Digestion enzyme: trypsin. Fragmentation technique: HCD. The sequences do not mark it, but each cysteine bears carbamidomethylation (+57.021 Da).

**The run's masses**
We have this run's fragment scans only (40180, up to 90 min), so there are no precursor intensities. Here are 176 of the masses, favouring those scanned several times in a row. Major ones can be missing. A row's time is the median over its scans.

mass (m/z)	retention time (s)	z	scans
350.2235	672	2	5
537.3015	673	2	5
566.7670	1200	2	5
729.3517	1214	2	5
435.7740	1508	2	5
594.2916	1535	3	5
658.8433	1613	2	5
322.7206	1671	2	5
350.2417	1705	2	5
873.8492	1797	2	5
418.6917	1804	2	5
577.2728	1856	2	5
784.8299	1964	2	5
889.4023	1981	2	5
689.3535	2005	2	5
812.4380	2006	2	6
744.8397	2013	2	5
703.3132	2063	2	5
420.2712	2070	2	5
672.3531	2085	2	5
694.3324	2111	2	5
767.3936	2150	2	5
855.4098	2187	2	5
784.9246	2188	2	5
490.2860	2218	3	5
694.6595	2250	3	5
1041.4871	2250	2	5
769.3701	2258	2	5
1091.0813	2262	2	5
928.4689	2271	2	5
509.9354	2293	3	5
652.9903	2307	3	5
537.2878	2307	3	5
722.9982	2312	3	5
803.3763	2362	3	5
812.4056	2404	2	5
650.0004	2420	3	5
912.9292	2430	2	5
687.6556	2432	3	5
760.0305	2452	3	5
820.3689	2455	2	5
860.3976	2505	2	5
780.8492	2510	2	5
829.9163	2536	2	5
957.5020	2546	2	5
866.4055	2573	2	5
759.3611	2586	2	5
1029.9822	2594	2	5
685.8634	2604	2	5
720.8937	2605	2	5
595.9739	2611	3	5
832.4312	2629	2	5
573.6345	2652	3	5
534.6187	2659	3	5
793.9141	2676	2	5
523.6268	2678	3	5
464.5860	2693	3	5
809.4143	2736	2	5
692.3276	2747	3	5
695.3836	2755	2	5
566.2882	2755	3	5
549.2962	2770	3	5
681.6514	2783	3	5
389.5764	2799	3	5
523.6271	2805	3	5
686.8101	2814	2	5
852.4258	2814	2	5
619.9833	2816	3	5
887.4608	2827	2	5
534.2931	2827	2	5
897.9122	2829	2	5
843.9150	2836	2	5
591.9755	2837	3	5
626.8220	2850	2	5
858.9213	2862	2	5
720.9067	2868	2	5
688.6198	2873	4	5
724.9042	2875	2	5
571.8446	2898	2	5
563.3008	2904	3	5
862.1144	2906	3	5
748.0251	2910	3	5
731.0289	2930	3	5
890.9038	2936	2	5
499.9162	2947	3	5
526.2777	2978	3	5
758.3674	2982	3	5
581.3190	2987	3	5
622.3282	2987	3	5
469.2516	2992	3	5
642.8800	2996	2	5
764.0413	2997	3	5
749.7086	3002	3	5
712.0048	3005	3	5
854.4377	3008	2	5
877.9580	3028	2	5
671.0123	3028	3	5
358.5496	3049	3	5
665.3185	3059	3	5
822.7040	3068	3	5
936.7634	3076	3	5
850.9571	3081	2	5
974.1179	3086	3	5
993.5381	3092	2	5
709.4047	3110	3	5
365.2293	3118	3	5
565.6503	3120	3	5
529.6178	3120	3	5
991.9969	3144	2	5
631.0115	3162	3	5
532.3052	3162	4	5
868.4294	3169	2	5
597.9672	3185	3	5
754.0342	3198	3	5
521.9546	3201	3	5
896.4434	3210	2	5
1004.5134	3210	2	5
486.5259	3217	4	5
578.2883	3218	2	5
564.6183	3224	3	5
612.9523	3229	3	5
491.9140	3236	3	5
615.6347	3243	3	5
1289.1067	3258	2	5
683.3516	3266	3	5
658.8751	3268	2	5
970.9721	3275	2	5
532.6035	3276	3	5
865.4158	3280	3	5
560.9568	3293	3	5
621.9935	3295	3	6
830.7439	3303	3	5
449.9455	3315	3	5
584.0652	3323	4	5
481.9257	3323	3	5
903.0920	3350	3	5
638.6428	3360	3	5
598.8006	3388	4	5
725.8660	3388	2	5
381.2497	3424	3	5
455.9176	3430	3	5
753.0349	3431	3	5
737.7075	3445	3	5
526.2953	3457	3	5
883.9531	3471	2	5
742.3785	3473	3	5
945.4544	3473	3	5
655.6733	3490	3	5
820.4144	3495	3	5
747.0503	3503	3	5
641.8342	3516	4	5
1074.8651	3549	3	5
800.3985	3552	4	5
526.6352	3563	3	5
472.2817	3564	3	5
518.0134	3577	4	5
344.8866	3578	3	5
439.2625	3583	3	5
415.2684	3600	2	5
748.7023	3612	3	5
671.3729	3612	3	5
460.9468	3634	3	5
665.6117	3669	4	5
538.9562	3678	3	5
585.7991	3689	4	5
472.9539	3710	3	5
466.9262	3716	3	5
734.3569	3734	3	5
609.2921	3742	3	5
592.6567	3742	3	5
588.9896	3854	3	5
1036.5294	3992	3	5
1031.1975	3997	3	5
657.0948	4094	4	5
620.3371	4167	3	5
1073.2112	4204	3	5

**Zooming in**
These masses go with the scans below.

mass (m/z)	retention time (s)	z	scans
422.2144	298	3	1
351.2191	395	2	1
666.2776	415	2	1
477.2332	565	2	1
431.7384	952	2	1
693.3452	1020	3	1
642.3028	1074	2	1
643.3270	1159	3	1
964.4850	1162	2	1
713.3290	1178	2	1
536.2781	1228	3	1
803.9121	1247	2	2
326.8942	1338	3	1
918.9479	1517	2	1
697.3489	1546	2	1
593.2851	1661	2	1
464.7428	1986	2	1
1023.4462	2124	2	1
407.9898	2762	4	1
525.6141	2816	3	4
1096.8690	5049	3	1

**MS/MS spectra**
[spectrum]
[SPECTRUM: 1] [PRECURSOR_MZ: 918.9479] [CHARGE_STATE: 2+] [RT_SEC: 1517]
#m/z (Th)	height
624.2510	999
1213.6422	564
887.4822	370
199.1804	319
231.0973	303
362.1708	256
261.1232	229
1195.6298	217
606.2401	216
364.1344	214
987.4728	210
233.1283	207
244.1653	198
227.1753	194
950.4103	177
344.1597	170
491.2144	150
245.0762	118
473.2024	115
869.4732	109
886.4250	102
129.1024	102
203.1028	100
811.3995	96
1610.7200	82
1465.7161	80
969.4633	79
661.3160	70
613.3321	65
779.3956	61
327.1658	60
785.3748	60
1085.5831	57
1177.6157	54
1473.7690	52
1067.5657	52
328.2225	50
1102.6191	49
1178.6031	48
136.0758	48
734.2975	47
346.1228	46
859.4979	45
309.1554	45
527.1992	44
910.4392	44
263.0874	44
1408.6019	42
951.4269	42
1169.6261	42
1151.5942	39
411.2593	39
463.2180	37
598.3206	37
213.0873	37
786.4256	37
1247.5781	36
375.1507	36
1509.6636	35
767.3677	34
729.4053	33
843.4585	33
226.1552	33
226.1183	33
Proposed peptide: IITTGDKGTPTQPYTED (almost certain)
Annotated peaks:
| m/z | ion |
|---|---|
| 624.2510 | y5 |
| 1213.6422 | b12 |
| 887.4822 | b9 |
| 199.1804 | a2 |
| 231.0973 | int(TE) |
| 362.1708 | int(PYT) |
| 261.1232 | int(PY) |
| 1195.6298 | b12-H2O |
| 606.2401 | y5-H2O |
| 364.1344 | y3 |
| 233.1283 | int(PY-CO) |
| 227.1753 | b2 |
| 950.4103 | y8 |
| 344.1597 | int(PYT-H2O) |
| 491.2144 | int(PYTE) |
| 245.0762 | y2-H2O |
| 869.4732 | b9-H2O |
| 203.1028 | int(TT) |
| 1610.7200 | y15 |
| 779.3956 | b15-NH3++ |
| 327.1658 | int(PTQ) |
| 1085.5831 | b11 |
| 1473.7690 | b14 |
| 1067.5657 | b11-H2O |
| 328.2225 | b3 |
| 136.0758 | imm(Y) |
| 734.2975 | y6-H2O |
| 346.1228 | y3-H2O |
| 309.1554 | int(PTQ-H2O) |
| 527.1992 | y4 |
| 910.4392 | parent-NH3++ |
| 263.0874 | y2 |
| 411.2593 | b4-H2O |
| 598.3206 | b12-H2O++ |
| 213.0873 | int(TE-H2O) |
| 375.1507 | int(TTGD) |
| 1509.6636 | y14 |
| 226.1183 | int(QP) |

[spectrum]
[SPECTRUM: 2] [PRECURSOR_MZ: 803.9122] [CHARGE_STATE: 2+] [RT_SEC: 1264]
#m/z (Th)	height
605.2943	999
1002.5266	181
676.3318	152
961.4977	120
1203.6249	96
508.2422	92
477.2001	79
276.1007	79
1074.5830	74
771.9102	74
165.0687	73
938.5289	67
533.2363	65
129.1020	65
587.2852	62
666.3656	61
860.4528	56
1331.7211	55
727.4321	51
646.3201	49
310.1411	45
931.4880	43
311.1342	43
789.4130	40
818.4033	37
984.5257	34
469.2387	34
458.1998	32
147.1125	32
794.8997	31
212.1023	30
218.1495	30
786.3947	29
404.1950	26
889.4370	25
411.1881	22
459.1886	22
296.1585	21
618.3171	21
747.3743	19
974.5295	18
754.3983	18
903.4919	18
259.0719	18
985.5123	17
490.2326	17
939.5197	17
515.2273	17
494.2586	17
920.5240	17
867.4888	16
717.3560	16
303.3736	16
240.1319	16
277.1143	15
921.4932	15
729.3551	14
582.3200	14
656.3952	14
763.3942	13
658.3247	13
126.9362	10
Proposed peptide: M[+15.9949]QKEITALAPPTM[+31.9898]K (highly likely)
Annotated peaks:
| m/z | ion |
|---|---|
| 605.2943 | y5 |
| 1002.5266 | b9 |
| 676.3318 | y6 |
| 961.4977 | y9 |
| 1203.6249 | y11 |
| 508.2422 | y4 |
| 276.1007 | b2 |
| 1074.5830 | y10 |
| 771.9102 | parent-CH4SO++ |
| 938.5289 | b9-CH4SO |
| 533.2363 | b4 |
| 129.1020 | y1-H2O |
| 587.2852 | y5-H2O |
| 666.3656 | y12++ |
| 860.4528 | y8 |
| 1331.7211 | y12 |
| 646.3201 | b5 |
| 310.1411 | y2 |
| 931.4880 | b8 |
| 789.4130 | y7 |
| 818.4033 | b7 |
| 469.2387 | b4-CH4SO |
| 147.1125 | y1 |
| 794.8997 | parent-H2O++ |
| 212.1023 | b2-CH4SO |
| 404.1950 | b3 |
| 411.1881 | y3 |
| 459.1886 | int(PPTM[+31.9898]) |
| 296.1585 | int(PPT) |
| 747.3743 | b6 |
| 974.5295 | a9 |
| 903.4919 | a8 |
| 259.0719 | b2-NH3 |
| 490.2326 | y4-H2O |
| 515.2273 | b4-H2O |
| 867.4888 | b8-CH4SO |
| 729.3551 | b6-H2O |
| 582.3200 | b5-CH4SO |
| 658.3247 | y6-H2O |

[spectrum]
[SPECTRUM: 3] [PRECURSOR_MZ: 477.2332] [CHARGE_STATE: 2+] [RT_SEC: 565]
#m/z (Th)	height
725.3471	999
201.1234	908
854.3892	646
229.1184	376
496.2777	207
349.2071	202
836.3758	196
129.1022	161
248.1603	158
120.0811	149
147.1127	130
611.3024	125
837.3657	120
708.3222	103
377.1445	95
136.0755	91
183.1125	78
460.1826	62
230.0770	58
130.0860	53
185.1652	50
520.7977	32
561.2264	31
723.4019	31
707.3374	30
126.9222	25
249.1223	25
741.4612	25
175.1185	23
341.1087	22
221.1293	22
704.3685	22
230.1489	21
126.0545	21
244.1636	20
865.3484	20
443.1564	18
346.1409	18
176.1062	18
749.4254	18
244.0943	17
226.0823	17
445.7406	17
Proposed peptide: VENDFTTK (almost certain)
Annotated peaks:
| m/z | ion |
|---|---|
| 725.3471 | y6 |
| 201.1234 | a2 |
| 854.3892 | y7 |
| 229.1184 | b2 |
| 496.2777 | y4 |
| 349.2071 | y3 |
| 836.3758 | y7-H2O |
| 129.1022 | y1-H2O |
| 248.1603 | y2 |
| 120.0811 | imm(F) |
| 147.1127 | y1 |
| 611.3024 | y5 |
| 837.3657 | y7-NH3 |
| 708.3222 | y6-NH3 |
| 377.1445 | int(NDF) |
| 230.0770 | int(ND) |
| 130.0860 | y1-NH3 |
| 707.3374 | y6-H2O |
| 249.1223 | int(FT) |
| 221.1293 | int(FT-CO) |
| 230.1489 | y2-H2O |
| 244.0943 | int(EN) |
| 226.0823 | int(EN-H2O) |

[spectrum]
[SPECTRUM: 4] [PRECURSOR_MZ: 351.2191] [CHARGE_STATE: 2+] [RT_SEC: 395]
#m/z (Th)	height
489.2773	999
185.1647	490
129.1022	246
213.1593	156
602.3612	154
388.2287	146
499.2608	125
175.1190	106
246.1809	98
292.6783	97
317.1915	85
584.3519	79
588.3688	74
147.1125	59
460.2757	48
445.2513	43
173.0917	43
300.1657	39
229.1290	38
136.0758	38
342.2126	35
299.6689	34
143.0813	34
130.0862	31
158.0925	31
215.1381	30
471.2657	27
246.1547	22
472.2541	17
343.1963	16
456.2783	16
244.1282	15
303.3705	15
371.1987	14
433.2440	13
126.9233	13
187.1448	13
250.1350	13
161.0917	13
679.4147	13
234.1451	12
Proposed peptide: VLTAAAR (almost certain)
Annotated peaks:
| m/z | ion |
|---|---|
| 489.2773 | y5 |
| 185.1647 | a2 |
| 213.1593 | b2 |
| 602.3612 | y6 |
| 388.2287 | y4 |
| 175.1190 | y1 |
| 292.6783 | y6-H2O++ |
| 317.1915 | y3 |
| 584.3519 | y6-H2O |
| 173.0917 | int(TA) |
| 300.1657 | y3-NH3 |
| 229.1290 | y2-NH3 |
| 342.2126 | parent-H2O++ |
| 143.0813 | int(AA) |
| 158.0925 | y1-NH3 |
| 215.1381 | int(LT) |
| 471.2657 | y5-H2O |
| 246.1547 | y2 |
| 472.2541 | y5-NH3 |
| 456.2783 | b5 |
| 244.1282 | int(TAA) |
| 371.1987 | y4-NH3 |
| 187.1448 | int(LT-CO) |

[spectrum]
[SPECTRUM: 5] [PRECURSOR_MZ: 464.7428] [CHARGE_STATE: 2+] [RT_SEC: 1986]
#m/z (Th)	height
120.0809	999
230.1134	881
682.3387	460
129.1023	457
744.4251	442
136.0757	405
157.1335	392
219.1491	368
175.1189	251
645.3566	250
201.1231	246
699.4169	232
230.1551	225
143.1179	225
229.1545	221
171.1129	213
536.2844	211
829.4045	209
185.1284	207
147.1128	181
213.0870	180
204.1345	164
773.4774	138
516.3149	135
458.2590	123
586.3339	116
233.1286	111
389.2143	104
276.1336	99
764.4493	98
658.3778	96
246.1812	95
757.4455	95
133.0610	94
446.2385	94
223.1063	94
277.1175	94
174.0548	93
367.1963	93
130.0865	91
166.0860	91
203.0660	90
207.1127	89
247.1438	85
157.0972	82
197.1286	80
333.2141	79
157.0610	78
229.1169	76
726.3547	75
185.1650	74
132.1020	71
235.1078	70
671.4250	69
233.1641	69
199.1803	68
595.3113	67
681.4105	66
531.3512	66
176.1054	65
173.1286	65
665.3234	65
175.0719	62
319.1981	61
Proposed peptide: VFSFDSVK (almost certain)
Annotated peaks:
| m/z | ion |
|---|---|
| 120.0809 | imm(F) |
| 682.3387 | y6 |
| 129.1023 | y1-H2O |
| 219.1491 | a2 |
| 229.1545 | y2-NH3 |
| 829.4045 | y7 |
| 147.1128 | y1 |
| 246.1812 | y2 |
| 130.0865 | y1-NH3 |
| 247.1438 | b2 |
| 333.2141 | y3 |
| 595.3113 | y5 |
| 665.3234 | y6-NH3 |

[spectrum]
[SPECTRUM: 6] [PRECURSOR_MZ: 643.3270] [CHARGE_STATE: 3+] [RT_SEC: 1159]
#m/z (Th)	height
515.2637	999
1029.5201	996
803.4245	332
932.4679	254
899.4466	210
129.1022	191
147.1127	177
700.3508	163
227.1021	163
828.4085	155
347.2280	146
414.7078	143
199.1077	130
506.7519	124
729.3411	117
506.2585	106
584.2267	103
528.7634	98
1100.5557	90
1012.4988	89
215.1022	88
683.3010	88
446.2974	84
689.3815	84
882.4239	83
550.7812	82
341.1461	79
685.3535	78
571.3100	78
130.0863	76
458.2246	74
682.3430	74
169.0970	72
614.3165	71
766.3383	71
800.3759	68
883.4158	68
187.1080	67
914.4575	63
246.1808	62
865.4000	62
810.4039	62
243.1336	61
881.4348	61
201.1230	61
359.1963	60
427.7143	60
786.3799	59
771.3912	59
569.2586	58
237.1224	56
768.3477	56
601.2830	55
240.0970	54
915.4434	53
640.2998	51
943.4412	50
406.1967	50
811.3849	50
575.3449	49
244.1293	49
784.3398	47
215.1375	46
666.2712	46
Proposed peptide: VDKDLEQAPENNEVTVK (almost certain)
Annotated peaks:
| m/z | ion |
|---|---|
| 515.2637 | y9++ |
| 1029.5201 | y9 |
| 803.4245 | y7 |
| 932.4679 | y8 |
| 899.4466 | b8 |
| 129.1022 | y1-H2O |
| 147.1127 | y1 |
| 700.3508 | b6 |
| 227.1021 | int(PE) |
| 828.4085 | b7 |
| 347.2280 | y3 |
| 414.7078 | b7++ |
| 199.1077 | int(PE-CO) |
| 506.7519 | y9-NH3++ |
| 506.2585 | y9-H2O++ |
| 584.2267 | int(PENNE) |
| 1100.5557 | y10 |
| 1012.4988 | y9-NH3 |
| 215.1022 | b2 |
| 683.3010 | int(PENNEV) |
| 446.2974 | y4 |
| 689.3815 | y6 |
| 882.4239 | b8-NH3 |
| 550.7812 | y10++ |
| 341.1461 | int(PEN) |
| 571.3100 | b5 |
| 130.0863 | y1-NH3 |
| 458.2246 | b4 |
| 682.3430 | b6-H2O |
| 169.0970 | int(AP) |
| 187.1080 | a2 |
| 914.4575 | y8-H2O |
| 246.1808 | y2 |
| 810.4039 | b7-H2O |
| 243.1336 | int(LE) |
| 881.4348 | b8-H2O |
| 201.1230 | int(VT) |
| 915.4434 | y8-NH3 |
| 406.1967 | b7-NH3++ |
| 811.3849 | b7-NH3 |
| 575.3449 | y5 |
| 244.1293 | int(DK) |
| 215.1375 | y4-NH3++ |

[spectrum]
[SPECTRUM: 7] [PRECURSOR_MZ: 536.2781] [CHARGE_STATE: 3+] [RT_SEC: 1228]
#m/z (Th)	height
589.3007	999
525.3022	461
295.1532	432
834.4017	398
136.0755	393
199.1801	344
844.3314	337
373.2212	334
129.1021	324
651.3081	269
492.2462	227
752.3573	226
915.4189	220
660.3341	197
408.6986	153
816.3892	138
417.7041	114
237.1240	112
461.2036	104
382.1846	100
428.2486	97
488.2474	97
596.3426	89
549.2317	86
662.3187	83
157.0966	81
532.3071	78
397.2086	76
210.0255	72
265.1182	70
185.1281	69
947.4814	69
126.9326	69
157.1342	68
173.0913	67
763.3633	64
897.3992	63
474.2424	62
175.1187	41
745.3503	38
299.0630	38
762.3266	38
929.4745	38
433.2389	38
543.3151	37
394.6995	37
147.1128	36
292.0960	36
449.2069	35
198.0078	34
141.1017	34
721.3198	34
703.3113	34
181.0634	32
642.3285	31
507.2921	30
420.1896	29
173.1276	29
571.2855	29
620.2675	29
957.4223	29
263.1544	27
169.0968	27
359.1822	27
Proposed peptide: M[+31.9898]QKEITALAPPTM[+15.9949]K (highly likely)
Annotated peaks:
| m/z | ion |
|---|---|
| 589.3007 | y5 |
| 525.3022 | y5-CH4SO |
| 295.1532 | y5++ |
| 834.4017 | b7 |
| 129.1021 | y1-H2O |
| 492.2462 | y4 |
| 660.3341 | y6 |
| 408.6986 | b7-H2O++ |
| 816.3892 | b7-H2O |
| 417.7041 | b7++ |
| 382.1846 | b6++ |
| 428.2486 | y4-CH4SO |
| 596.3426 | y6-CH4SO |
| 549.2317 | b4 |
| 662.3187 | b5 |
| 185.1281 | int(AL) |
| 947.4814 | b8 |
| 157.1342 | int(AL-CO) |
| 173.0913 | int(TA) |
| 763.3633 | b6 |
| 474.2424 | b8++ |
| 745.3503 | b6-H2O |
| 929.4745 | b8-H2O |
| 147.1128 | y1 |
| 292.0960 | b2 |
| 141.1017 | int(AP-CO) |
| 642.3285 | y6-H2O |
| 420.1896 | b3 |
| 571.2855 | y5-H2O |
| 263.1544 | y5-CH4SO++ |
| 169.0968 | int(AP) |

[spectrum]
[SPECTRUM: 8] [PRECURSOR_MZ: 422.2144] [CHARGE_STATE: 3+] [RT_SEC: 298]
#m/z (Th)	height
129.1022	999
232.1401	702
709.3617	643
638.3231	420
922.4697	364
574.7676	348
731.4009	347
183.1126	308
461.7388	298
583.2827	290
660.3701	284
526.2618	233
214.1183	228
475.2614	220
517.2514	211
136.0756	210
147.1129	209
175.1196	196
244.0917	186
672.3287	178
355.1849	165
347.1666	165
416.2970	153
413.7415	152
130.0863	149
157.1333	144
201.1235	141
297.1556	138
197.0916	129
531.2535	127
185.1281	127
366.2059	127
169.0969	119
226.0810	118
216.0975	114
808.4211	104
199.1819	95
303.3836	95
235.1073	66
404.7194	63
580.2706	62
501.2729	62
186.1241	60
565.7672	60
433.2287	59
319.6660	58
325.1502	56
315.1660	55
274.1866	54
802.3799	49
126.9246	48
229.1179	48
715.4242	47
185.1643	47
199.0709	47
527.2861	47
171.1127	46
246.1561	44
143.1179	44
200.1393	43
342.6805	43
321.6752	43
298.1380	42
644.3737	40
Proposed peptide: VNEGGVAYKDGR (almost certain)
Annotated peaks:
| m/z | ion |
|---|---|
| 232.1401 | y2 |
| 709.3617 | y6 |
| 638.3231 | y5 |
| 922.4697 | y9 |
| 574.7676 | y11-NH3++ |
| 461.7388 | y9++ |
| 583.2827 | y11++ |
| 526.2618 | y10++ |
| 214.1183 | b2 |
| 475.2614 | y4 |
| 517.2514 | b10++ |
| 136.0756 | imm(Y) |
| 175.1196 | y1 |
| 244.0917 | int(NE) |
| 355.1849 | y6++ |
| 347.1666 | y3 |
| 197.0916 | b2-NH3 |
| 226.0810 | int(NE-H2O) |
| 216.0975 | int(NE-CO) |
| 235.1073 | int(AY) |
| 404.7194 | y7++ |
| 186.1241 | a2 |
| 433.2287 | y8++ |
| 319.6660 | y5++ |
| 325.1502 | b3-H2O |
| 315.1660 | a3 |
| 171.1127 | int(VA) |
| 143.1179 | int(VA-CO) |

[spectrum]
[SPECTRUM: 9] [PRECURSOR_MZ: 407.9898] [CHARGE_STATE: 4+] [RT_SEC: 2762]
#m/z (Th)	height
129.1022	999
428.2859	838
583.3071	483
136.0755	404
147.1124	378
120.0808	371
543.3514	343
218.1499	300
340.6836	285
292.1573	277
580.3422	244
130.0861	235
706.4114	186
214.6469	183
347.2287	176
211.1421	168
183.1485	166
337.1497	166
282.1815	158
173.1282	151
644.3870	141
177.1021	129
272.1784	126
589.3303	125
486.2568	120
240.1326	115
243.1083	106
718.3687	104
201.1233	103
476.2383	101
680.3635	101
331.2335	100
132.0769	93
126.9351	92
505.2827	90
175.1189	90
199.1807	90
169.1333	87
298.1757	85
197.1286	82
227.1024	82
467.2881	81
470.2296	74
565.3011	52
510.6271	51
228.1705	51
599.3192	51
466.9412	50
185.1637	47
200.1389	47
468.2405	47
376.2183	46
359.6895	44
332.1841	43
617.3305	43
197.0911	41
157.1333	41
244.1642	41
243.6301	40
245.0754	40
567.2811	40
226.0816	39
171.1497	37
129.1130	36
Proposed peptide: VNQKPEVKYPVTVK (almost certain)
Annotated peaks:
| m/z | ion |
|---|---|
| 129.1022 | y1-H2O |
| 428.2859 | y4-H2O |
| 136.0755 | imm(Y) |
| 147.1124 | y1 |
| 543.3514 | y5 |
| 580.3422 | y10++ |
| 130.0861 | y1-NH3 |
| 706.4114 | y6 |
| 214.6469 | y4-H2O++ |
| 347.2287 | y3 |
| 644.3870 | y11++ |
| 272.1784 | y5++ |
| 298.1757 | int(PVT) |
| 467.2881 | y8++ |
| 510.6271 | y13+++ |
| 228.1705 | y2-H2O |
| 617.3305 | int(PEVKY) |
| 197.0911 | b2-NH3 |

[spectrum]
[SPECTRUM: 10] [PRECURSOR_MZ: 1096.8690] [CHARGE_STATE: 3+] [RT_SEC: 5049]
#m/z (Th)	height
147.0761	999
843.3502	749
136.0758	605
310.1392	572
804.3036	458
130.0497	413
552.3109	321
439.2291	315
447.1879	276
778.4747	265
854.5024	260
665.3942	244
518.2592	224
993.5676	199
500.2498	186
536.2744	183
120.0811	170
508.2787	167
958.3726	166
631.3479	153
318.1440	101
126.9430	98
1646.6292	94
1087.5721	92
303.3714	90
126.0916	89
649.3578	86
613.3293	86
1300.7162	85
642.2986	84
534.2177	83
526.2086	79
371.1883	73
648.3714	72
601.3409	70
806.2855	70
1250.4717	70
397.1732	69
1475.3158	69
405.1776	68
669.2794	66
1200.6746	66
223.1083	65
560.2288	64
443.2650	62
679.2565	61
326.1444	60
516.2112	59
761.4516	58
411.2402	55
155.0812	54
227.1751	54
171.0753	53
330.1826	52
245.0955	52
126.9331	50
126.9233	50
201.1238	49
Proposed peptide: FSTSIIPNNIIILSQPM[+15.9949]TVDEDPGYESYQ as its M+1 isotope (highly likely)
Annotated peaks:
| m/z | ion |
|---|---|
| 147.0761 | y1 |
| 843.3502 | y7 |
| 136.0758 | imm(Y) |
| 310.1392 | y2 |
| 130.0497 | y1-NH3 |
| 552.3109 | int(PNNII) |
| 439.2291 | int(IPNN) |
| 447.1879 | int(PGYE) |
| 665.3942 | int(PNNIII) |
| 518.2592 | b5-H2O |
| 536.2744 | b5 |
| 120.0811 | imm(F) |
| 508.2787 | a5 |
| 958.3726 | y8 |
| 631.3479 | b6-H2O |
| 318.1440 | b3-H2O |
| 1646.6292 | y14 |
| 1087.5721 | b10 |
| 649.3578 | b6 |
| 534.2177 | int(PGYES) |
| 526.2086 | y4 |
| 397.1732 | y3 |
| 405.1776 | b4-H2O |
| 1200.6746 | b11 |
| 326.1444 | int(PNN) |
| 155.0812 | int(PG) |
| 227.1751 | int(II) |
| 245.0955 | int(PM[+15.9949]) |
| 201.1238 | int(SI) |

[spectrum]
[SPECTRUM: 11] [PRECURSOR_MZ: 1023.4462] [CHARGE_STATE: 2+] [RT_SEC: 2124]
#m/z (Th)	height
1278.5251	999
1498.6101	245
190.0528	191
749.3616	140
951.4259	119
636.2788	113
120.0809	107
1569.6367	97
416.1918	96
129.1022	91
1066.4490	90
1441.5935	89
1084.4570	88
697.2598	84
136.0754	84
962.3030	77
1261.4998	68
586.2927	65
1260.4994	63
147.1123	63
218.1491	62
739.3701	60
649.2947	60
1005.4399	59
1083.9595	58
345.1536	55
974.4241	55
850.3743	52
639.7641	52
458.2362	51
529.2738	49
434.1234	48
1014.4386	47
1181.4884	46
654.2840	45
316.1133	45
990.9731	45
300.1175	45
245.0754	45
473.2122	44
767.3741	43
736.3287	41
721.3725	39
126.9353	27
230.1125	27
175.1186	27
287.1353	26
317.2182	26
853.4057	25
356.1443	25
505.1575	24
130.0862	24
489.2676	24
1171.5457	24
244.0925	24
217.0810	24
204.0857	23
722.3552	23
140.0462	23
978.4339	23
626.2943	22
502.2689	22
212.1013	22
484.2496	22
Proposed peptide: IGFGTAGYPDDTNSCGDVAK as its M+1 isotope (almost certain)
Annotated peaks:
| m/z | ion |
|---|---|
| 1278.5251 | y12 |
| 1498.6101 | y14 |
| 749.3616 | b8-H2O |
| 951.4259 | y9 |
| 120.0809 | imm(F) |
| 1569.6367 | y15 |
| 129.1022 | y1-H2O |
| 1066.4490 | y10 |
| 1441.5935 | y13 |
| 136.0754 | imm(Y) |
| 1261.4998 | y12-NH3 |
| 586.2927 | b7-H2O |
| 1260.4994 | y12-H2O |
| 147.1123 | y1 |
| 218.1491 | y2 |
| 649.2947 | y6 |
| 850.3743 | y8 |
| 639.7641 | y12++ |
| 458.2362 | b5-H2O |
| 529.2738 | b6-H2O |
| 1014.4386 | parent-NH3++ |
| 1181.4884 | y11 |
| 767.3741 | b8 |
| 736.3287 | y7 |
| 230.1125 | int(GTA) |
| 287.1353 | int(GTAG) |
| 317.2182 | y3 |
| 130.0862 | y1-NH3 |
| 489.2676 | y5 |
| 217.0810 | int(DT) |
| 212.1013 | int(GTA-H2O) |

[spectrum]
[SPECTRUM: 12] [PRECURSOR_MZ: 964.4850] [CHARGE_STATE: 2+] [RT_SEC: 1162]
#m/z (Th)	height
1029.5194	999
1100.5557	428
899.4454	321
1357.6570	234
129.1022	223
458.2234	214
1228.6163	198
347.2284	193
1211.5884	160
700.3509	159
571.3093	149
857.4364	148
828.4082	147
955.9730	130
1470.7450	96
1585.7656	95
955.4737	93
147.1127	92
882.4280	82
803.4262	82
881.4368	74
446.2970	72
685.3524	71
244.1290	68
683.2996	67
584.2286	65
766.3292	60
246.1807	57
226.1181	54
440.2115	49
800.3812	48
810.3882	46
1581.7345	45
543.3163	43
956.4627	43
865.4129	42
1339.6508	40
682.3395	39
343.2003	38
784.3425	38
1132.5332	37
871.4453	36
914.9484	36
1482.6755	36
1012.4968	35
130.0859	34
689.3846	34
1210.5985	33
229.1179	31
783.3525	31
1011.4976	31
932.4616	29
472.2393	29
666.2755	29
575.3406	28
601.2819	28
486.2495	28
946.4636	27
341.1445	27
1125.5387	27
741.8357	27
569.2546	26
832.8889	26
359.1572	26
Same neutral mass as scan 6, in a different charge state and at about the same time. The peaks in common include that scan's y3, y4, y5, y6, y7, y8, y9 and y10.
Proposed peptide: VDKDLEQAPENNEVTVK (almost certain)
Annotated peaks:
| m/z | ion |
|---|---|
| 1029.5194 | y9 |
| 1100.5557 | y10 |
| 899.4454 | b8 |
| 1357.6570 | y12 |
| 129.1022 | y1-H2O |
| 458.2234 | b4 |
| 1228.6163 | y11 |
| 347.2284 | y3 |
| 1211.5884 | y11-NH3 |
| 700.3509 | b6 |
| 571.3093 | b5 |
| 857.4364 | y15++ |
| 828.4082 | b7 |
| 955.9730 | parent-NH3++ |
| 1470.7450 | y13 |
| 1585.7656 | y14 |
| 955.4737 | parent-H2O++ |
| 147.1127 | y1 |
| 803.4262 | y7 |
| 881.4368 | b8-H2O |
| 446.2970 | y4 |
| 244.1290 | int(DK) |
| 683.2996 | int(PENNEV) |
| 584.2286 | int(PENNE) |
| 246.1807 | y2 |
| 440.2115 | b4-H2O |
| 1581.7345 | b14 |
| 543.3163 | a5 |
| 1339.6508 | y12-H2O |
| 682.3395 | b6-H2O |
| 343.2003 | b3 |
| 871.4453 | a8 |
| 914.9484 | y16++ |
| 1482.6755 | b13 |
| 1012.4968 | y9-NH3 |
| 130.0859 | y1-NH3 |
| 689.3846 | y6 |
| 1210.5985 | y11-H2O |
| 229.1179 | int(DL) |
| 932.4616 | y8 |
| 472.2393 | int(DKDL) |
| 575.3406 | y5 |
| 341.1445 | int(PEN) |
| 1125.5387 | b10 |
| 741.8357 | b13++ |
| 832.8889 | b15-H2O++ |
| 359.1572 | int(DKD) |

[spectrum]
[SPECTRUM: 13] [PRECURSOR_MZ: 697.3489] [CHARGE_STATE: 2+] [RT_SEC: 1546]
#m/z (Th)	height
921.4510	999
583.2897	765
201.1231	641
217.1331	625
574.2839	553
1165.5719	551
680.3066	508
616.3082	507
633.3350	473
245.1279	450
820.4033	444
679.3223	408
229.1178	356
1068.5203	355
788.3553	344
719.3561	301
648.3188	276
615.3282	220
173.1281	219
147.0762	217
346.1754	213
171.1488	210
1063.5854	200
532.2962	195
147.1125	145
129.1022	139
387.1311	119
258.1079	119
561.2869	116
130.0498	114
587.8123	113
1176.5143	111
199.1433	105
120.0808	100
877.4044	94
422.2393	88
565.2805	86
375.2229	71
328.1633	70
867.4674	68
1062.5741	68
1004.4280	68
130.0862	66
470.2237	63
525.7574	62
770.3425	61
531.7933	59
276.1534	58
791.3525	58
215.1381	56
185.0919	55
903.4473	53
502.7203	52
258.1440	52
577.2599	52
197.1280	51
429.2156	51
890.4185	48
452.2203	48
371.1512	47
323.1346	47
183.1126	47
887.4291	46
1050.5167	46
Proposed peptide: VEPFTTASGEVEK (almost certain)
Annotated peaks:
| m/z | ion |
|---|---|
| 921.4510 | y9 |
| 583.2897 | y11++ |
| 201.1231 | a2 |
| 217.1331 | int(PF-CO) |
| 574.2839 | b5 |
| 1165.5719 | y11 |
| 245.1279 | int(PF) |
| 820.4033 | y8 |
| 229.1178 | b2 |
| 1068.5203 | y10 |
| 719.3561 | y7 |
| 648.3188 | y6 |
| 346.1754 | int(PFT) |
| 147.1125 | y1 |
| 129.1022 | y1-H2O |
| 561.2869 | y5 |
| 120.0808 | imm(F) |
| 375.2229 | y3 |
| 328.1633 | int(PFT-H2O) |
| 130.0862 | y1-NH3 |
| 525.7574 | y10-H2O++ |
| 276.1534 | y2 |
| 903.4473 | y9-H2O |
| 258.1440 | y2-H2O |
| 890.4185 | b9 |
| 452.2203 | y9-H2O++ |
| 1050.5167 | y10-H2O |

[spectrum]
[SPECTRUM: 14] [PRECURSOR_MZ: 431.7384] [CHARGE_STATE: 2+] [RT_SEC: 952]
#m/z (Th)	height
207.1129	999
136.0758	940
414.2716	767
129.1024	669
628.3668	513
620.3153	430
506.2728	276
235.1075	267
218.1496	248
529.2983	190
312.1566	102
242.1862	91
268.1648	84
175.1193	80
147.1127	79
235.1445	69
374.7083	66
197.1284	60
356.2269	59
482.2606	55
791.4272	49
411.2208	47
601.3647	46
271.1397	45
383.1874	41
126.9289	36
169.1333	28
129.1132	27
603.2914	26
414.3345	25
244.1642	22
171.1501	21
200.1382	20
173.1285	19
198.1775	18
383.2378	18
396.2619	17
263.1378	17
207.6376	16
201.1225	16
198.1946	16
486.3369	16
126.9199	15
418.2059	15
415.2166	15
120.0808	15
Proposed peptide: AYVDPVAK (almost certain)
Annotated peaks:
| m/z | ion |
|---|---|
| 207.1129 | a2 |
| 136.0758 | imm(Y) |
| 414.2716 | y4 |
| 129.1024 | y1-H2O |
| 628.3668 | y6 |
| 235.1075 | b2 |
| 218.1496 | y2 |
| 529.2983 | y5 |
| 312.1566 | int(VDP) |
| 268.1648 | int(PVA) |
| 147.1127 | y1 |
| 235.1445 | int(YV-CO) |
| 197.1284 | int(PV) |
| 791.4272 | y7 |
| 411.2208 | int(VDPV) |
| 169.1333 | int(PV-CO) |
| 200.1382 | y2-H2O |
| 396.2619 | y4-H2O |
| 263.1378 | int(YV) |
| 207.6376 | y4++ |
| 201.1225 | y2-NH3 |

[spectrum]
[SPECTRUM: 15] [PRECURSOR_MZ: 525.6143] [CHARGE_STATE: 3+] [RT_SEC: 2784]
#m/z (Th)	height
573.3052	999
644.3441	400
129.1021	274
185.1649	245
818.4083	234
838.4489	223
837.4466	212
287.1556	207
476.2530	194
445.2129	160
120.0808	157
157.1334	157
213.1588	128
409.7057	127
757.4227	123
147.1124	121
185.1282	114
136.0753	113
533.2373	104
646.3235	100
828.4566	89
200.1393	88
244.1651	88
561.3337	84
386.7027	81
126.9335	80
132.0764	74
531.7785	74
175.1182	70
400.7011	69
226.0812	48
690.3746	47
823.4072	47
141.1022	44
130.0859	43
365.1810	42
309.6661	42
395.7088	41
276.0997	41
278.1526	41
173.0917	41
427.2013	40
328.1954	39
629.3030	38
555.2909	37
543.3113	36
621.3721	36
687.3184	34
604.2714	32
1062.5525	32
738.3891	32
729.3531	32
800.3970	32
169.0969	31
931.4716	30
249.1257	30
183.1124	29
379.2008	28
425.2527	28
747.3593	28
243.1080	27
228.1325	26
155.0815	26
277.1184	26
Relative to scan 2, the neutral mass is about 31.99 Da lighter. The peaks in common include scan 2's b2, b4, b5, b6, b7 and y1. Shifted by that mass: that scan's y2 to 278.1526, y3 to 379.2008, y4 to 476.2530, y5 to 573.3052, y6 to 644.3441.
Proposed peptide: M[+15.9949]QKEITALAPPTMK (almost certain)
Annotated peaks:
| m/z | ion |
|---|---|
| 573.3052 | y5 |
| 644.3441 | y6 |
| 129.1021 | y1-H2O |
| 818.4083 | b7 |
| 287.1556 | y5++ |
| 476.2530 | y4 |
| 157.1334 | int(AL-CO) |
| 409.7057 | b7++ |
| 757.4227 | y7 |
| 147.1124 | y1 |
| 185.1282 | int(AL) |
| 533.2373 | b4 |
| 646.3235 | b5 |
| 828.4566 | y8 |
| 400.7011 | b7-H2O++ |
| 141.1022 | int(AP-CO) |
| 130.0859 | y1-NH3 |
| 365.1810 | b6-H2O++ |
| 276.0997 | b2 |
| 278.1526 | y2 |
| 173.0917 | int(TA) |
| 427.2013 | int(PPTM) |
| 629.3030 | b5-NH3 |
| 555.2909 | y5-H2O |
| 729.3531 | b6-H2O |
| 800.3970 | b7-H2O |
| 169.0969 | int(AP) |
| 379.2008 | y3 |
| 747.3593 | b6 |
| 155.0815 | int(TA-H2O) |

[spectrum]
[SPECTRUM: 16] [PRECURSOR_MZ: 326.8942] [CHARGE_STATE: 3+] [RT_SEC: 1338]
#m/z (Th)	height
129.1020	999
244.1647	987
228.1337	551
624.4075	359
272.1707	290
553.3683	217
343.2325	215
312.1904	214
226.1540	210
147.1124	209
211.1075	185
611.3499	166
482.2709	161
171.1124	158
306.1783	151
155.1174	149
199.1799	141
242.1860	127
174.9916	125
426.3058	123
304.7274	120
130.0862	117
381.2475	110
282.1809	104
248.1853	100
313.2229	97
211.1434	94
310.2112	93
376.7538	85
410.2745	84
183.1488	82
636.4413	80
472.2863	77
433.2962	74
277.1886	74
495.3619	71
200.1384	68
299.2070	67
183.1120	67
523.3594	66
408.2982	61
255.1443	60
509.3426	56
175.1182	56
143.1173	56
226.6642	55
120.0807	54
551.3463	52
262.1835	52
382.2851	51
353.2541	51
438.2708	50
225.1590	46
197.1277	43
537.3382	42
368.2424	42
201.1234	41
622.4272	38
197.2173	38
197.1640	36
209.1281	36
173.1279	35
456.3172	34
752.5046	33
Proposed peptide: ILKAPIVPK (almost certain)
Annotated peaks:
| m/z | ion |
|---|---|
| 129.1020 | y1-H2O |
| 244.1647 | y2 |
| 624.4075 | y6 |
| 553.3683 | y5 |
| 343.2325 | y3 |
| 226.1540 | y2-H2O |
| 147.1124 | y1 |
| 199.1799 | a2 |
| 426.3058 | b4 |
| 130.0862 | y1-NH3 |
| 381.2475 | int(APIV) |
| 282.1809 | int(API) |
| 313.2229 | int(LKA) |
| 310.2112 | b6-NH3++ |
| 376.7538 | y7++ |
| 410.2745 | int(LKAP) |
| 636.4413 | b6 |
| 433.2962 | y8++ |
| 277.1886 | y5++ |
| 495.3619 | a5 |
| 523.3594 | b5 |
| 408.2982 | b4-H2O |
| 262.1835 | b5++ |
| 368.2424 | y7-NH3++ |
| 456.3172 | y4 |
| 752.5046 | y7 |

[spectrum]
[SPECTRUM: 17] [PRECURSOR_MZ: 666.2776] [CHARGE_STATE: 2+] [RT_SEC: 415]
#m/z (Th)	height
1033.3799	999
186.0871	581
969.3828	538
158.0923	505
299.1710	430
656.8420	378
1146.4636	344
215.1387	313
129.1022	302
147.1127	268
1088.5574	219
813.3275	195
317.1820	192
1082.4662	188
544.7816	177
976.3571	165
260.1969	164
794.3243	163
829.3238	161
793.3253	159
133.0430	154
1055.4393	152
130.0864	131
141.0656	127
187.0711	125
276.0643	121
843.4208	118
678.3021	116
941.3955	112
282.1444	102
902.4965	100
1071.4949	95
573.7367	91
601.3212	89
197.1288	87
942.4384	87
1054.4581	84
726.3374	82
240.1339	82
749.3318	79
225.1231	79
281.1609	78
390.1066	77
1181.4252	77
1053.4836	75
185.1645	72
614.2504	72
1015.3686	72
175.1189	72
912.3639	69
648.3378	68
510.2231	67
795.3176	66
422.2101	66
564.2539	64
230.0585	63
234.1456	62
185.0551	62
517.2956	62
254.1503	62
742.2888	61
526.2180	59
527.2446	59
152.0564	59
Proposed peptide: NALGM[+15.9949]STDEM[+31.9898]SK (highly likely)
Annotated peaks:
| m/z | ion |
|---|---|
| 1033.3799 | y9 |
| 186.0871 | b2 |
| 969.3828 | y9-CH4SO |
| 158.0923 | a2 |
| 299.1710 | b3 |
| 1146.4636 | y10 |
| 129.1022 | y1-H2O |
| 147.1127 | y1 |
| 1082.4662 | y10-CH4SO |
| 976.3571 | y8 |
| 829.3238 | y7 |
| 130.0864 | y1-NH3 |
| 282.1444 | b3-NH3 |
| 573.7367 | y10++ |
| 281.1609 | b3-H2O |
| 1015.3686 | y9-H2O |
| 912.3639 | y8-CH4SO |
| 234.1456 | y2 |
| 742.2888 | y6 |
| 526.2180 | y4 |

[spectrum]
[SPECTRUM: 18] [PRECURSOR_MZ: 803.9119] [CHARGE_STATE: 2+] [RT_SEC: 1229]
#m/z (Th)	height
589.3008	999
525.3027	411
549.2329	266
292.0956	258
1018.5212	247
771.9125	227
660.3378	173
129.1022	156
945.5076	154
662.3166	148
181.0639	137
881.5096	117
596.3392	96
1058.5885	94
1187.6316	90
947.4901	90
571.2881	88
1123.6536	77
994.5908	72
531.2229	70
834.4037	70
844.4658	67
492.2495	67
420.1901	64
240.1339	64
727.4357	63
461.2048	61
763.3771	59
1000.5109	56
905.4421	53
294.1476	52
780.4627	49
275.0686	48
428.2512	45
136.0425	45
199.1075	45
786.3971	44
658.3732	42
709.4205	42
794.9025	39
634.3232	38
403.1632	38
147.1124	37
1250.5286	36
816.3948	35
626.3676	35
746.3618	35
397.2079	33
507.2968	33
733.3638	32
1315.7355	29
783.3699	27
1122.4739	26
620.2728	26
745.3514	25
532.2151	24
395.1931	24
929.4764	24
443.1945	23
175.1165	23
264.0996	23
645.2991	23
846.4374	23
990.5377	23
Same neutral mass as scan 7, at another charge and at about the same time. Recurring here: that scan's b4, b5, b7, b8, y1, y4, y5 and y6.
Proposed peptide: M[+31.9898]QKEITALAPPTM[+15.9949]K (highly likely)
Annotated peaks:
| m/z | ion |
|---|---|
| 589.3008 | y5 |
| 525.3027 | y5-CH4SO |
| 549.2329 | b4 |
| 292.0956 | b2 |
| 1018.5212 | b9 |
| 771.9125 | parent-CH4SO++ |
| 660.3378 | y6 |
| 129.1022 | y1-H2O |
| 945.5076 | y9 |
| 662.3166 | b5 |
| 881.5096 | y9-CH4SO |
| 596.3392 | y6-CH4SO |
| 1058.5885 | y10 |
| 1187.6316 | y11 |
| 947.4901 | b8 |
| 571.2881 | y5-H2O |
| 994.5908 | y10-CH4SO |
| 531.2229 | b4-H2O |
| 834.4037 | b7 |
| 844.4658 | y8 |
| 492.2495 | y4 |
| 420.1901 | b3 |
| 1000.5109 | b9-H2O |
| 294.1476 | y2 |
| 780.4627 | y8-CH4SO |
| 275.0686 | b2-NH3 |
| 428.2512 | y4-CH4SO |
| 136.0425 | a1 |
| 199.1075 | int(PT) |
| 658.3732 | y12++ |
| 709.4205 | y7-CH4SO |
| 794.9025 | parent-H2O++ |
| 634.3232 | a5 |
| 403.1632 | b3-NH3 |
| 147.1124 | y1 |
| 816.3948 | b7-H2O |
| 626.3676 | y12-CH4SO++ |
| 1315.7355 | y12 |
| 745.3514 | b6-H2O |
| 395.1931 | y3 |
| 929.4764 | b8-H2O |
| 443.1945 | int(PPTM[+15.9949]) |
| 264.0996 | a2 |

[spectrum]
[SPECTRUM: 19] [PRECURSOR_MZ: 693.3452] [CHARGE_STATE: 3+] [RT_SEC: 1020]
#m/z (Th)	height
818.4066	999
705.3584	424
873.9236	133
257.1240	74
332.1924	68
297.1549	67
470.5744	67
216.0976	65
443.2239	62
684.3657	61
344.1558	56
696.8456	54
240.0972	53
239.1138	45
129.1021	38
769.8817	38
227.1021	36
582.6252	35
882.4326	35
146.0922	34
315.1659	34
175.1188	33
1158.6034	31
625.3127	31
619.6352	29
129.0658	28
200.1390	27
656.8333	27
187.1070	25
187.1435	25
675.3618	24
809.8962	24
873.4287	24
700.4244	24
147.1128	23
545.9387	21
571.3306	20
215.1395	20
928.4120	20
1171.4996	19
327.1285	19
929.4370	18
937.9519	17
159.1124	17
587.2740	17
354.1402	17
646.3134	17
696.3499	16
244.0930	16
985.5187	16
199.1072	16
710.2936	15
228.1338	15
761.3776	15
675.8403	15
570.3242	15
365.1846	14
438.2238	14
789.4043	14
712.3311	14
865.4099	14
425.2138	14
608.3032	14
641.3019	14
Proposed peptide: VSQQPEPPAAEEDRGLQAR (almost certain)
Annotated peaks:
| m/z | ion |
|---|---|
| 818.4066 | y15++ |
| 705.3584 | y13++ |
| 873.9236 | y16-NH3++ |
| 257.1240 | int(QQ) |
| 297.1549 | b3-H2O |
| 216.0976 | int(SQ) |
| 443.2239 | b4 |
| 344.1558 | int(SQQ) |
| 696.8456 | y13-NH3++ |
| 769.8817 | y14++ |
| 227.1021 | int(PE) |
| 882.4326 | y16++ |
| 315.1659 | b3 |
| 175.1188 | y1 |
| 656.8333 | y12++ |
| 187.1070 | b2 |
| 809.8962 | y15-NH3++ |
| 873.4287 | y16-H2O++ |
| 700.4244 | y6 |
| 937.9519 | y17-NH3++ |
| 159.1124 | a2 |
| 696.3499 | y13-H2O++ |
| 199.1072 | int(PE-CO) |
| 425.2138 | b4-H2O |
| 608.3032 | y11++ |

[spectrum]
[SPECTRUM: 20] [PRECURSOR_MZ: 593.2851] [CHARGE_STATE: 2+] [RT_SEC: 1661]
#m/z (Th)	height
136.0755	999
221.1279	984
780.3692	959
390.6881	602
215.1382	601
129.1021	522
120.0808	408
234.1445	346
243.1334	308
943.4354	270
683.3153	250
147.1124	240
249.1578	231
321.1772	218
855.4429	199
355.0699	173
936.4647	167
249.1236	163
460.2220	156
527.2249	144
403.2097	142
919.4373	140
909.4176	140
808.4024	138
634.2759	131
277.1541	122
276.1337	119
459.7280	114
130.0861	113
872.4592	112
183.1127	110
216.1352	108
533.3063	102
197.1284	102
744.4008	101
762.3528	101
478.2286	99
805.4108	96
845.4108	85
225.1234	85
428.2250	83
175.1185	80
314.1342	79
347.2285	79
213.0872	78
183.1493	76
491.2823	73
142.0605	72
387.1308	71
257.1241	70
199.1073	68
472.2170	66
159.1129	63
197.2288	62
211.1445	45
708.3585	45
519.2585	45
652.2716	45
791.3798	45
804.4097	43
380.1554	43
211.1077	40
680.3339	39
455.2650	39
Proposed peptide: EIYPGVCGYK (almost certain)
Annotated peaks:
| m/z | ion |
|---|---|
| 136.0755 | imm(Y) |
| 780.3692 | y7 |
| 390.6881 | y7++ |
| 215.1382 | a2 |
| 129.1021 | y1-H2O |
| 243.1334 | b2 |
| 943.4354 | y8 |
| 683.3153 | y6 |
| 147.1124 | y1 |
| 527.2249 | y4 |
| 130.0861 | y1-NH3 |
| 225.1234 | b2-H2O |
| 472.2170 | y8++ |

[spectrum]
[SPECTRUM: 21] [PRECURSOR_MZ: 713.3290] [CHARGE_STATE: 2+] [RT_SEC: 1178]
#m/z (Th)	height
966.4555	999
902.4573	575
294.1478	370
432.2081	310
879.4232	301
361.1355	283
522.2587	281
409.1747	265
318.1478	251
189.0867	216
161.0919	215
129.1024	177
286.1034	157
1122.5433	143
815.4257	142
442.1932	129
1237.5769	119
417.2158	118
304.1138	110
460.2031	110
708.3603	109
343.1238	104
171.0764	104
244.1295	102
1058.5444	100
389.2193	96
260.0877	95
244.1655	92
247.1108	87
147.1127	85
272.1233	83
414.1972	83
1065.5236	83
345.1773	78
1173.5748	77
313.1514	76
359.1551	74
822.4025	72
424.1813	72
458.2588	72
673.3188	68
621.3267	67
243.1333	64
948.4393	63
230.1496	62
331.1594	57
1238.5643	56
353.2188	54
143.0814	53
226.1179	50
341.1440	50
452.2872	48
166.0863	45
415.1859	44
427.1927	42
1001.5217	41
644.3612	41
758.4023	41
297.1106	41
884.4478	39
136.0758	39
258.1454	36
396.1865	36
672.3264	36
Proposed peptide: TSDGVSGNSVLDM[+15.9949]K (almost certain)
Annotated peaks:
| m/z | ion |
|---|---|
| 966.4555 | y9 |
| 902.4573 | y9-CH4SO |
| 294.1478 | y2 |
| 432.2081 | a5 |
| 879.4232 | y8 |
| 361.1355 | b4 |
| 522.2587 | y4 |
| 409.1747 | y3 |
| 189.0867 | b2 |
| 161.0919 | a2 |
| 129.1024 | y1-H2O |
| 286.1034 | b3-H2O |
| 1122.5433 | y11 |
| 815.4257 | y8-CH4SO |
| 442.1932 | b5-H2O |
| 1237.5769 | y12 |
| 304.1138 | b3 |
| 460.2031 | b5 |
| 708.3603 | y6 |
| 343.1238 | b4-H2O |
| 171.0764 | b2-H2O |
| 244.1295 | int(GVS) |
| 1058.5444 | y11-CH4SO |
| 260.0877 | int(SDG) |
| 147.1127 | y1 |
| 272.1233 | int(DGV) |
| 1065.5236 | y10 |
| 345.1773 | y3-CH4SO |
| 1173.5748 | y12-CH4SO |
| 359.1551 | int(SDGV) |
| 822.4025 | y7 |
| 458.2588 | y4-CH4SO |
| 621.3267 | y5 |
| 948.4393 | y9-H2O |
| 230.1496 | y2-CH4SO |
| 226.1179 | int(GVS-H2O) |
| 1001.5217 | y10-CH4SO |
| 644.3612 | y6-CH4SO |
| 758.4023 | y7-CH4SO |

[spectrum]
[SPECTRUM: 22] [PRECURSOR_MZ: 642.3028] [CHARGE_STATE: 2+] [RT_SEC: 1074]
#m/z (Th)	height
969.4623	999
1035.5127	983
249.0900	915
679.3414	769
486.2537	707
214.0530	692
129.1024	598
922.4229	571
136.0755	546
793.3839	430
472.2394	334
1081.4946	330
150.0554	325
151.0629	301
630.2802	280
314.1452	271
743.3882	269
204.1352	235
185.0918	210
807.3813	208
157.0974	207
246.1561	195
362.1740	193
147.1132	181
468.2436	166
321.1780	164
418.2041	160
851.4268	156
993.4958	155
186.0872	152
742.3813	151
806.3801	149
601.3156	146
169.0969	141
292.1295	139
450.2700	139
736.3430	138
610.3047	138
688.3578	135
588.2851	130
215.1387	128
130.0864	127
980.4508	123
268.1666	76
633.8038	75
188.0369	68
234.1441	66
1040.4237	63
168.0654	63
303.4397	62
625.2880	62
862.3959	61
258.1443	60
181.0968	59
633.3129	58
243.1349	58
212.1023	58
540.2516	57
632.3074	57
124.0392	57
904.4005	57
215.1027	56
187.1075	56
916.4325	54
Proposed peptide: TM[+15.9949]IENPNFSSK (almost certain)
Annotated peaks:
| m/z | ion |
|---|---|
| 1035.5127 | y9 |
| 249.0900 | b2 |
| 679.3414 | y6 |
| 129.1024 | y1-H2O |
| 922.4229 | y8 |
| 793.3839 | y7 |
| 185.0918 | b2-CH4SO |
| 362.1740 | b3 |
| 147.1132 | y1 |
| 468.2436 | y4 |
| 321.1780 | y3 |
| 610.3047 | parent-CH4SO++ |
| 130.0864 | y1-NH3 |
| 234.1441 | y2 |
| 904.4005 | y8-H2O |

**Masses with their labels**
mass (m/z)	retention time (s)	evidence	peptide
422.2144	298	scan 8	VNEGGVAYKDGR
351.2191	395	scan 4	VLTAAAR
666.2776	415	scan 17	NALGM[+15.9949]STDEM[+31.9898]SK
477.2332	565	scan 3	VENDFTTK
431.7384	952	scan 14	AYVDPVAK
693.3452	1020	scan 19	VSQQPEPPAAEEDRGLQAR
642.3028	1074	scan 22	TM[+15.9949]IENPNFSSK
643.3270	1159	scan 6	VDKDLEQAPENNEVTVK
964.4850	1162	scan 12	VDKDLEQAPENNEVTVK
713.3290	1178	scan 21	TSDGVSGNSVLDM[+15.9949]K
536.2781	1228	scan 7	M[+31.9898]QKEITALAPPTM[+15.9949]K
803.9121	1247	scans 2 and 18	M[+15.9949]QKEITALAPPTM[+31.9898]K
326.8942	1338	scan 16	ILKAPIVPK
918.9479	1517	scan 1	IITTGDKGTPTQPYTED
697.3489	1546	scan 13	VEPFTTASGEVEK
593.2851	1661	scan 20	EIYPGVCGYK
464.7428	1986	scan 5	VFSFDSVK
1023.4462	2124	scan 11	IGFGTAGYPDDTNSCGDVAK as its M+1 isotope
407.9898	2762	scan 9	VNQKPEVKYPVTVK
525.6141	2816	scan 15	M[+15.9949]QKEITALAPPTMK
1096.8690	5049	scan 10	FSTSIIPNNIIILSQPM[+15.9949]TVDEDPGYESYQ as its M+1 isotope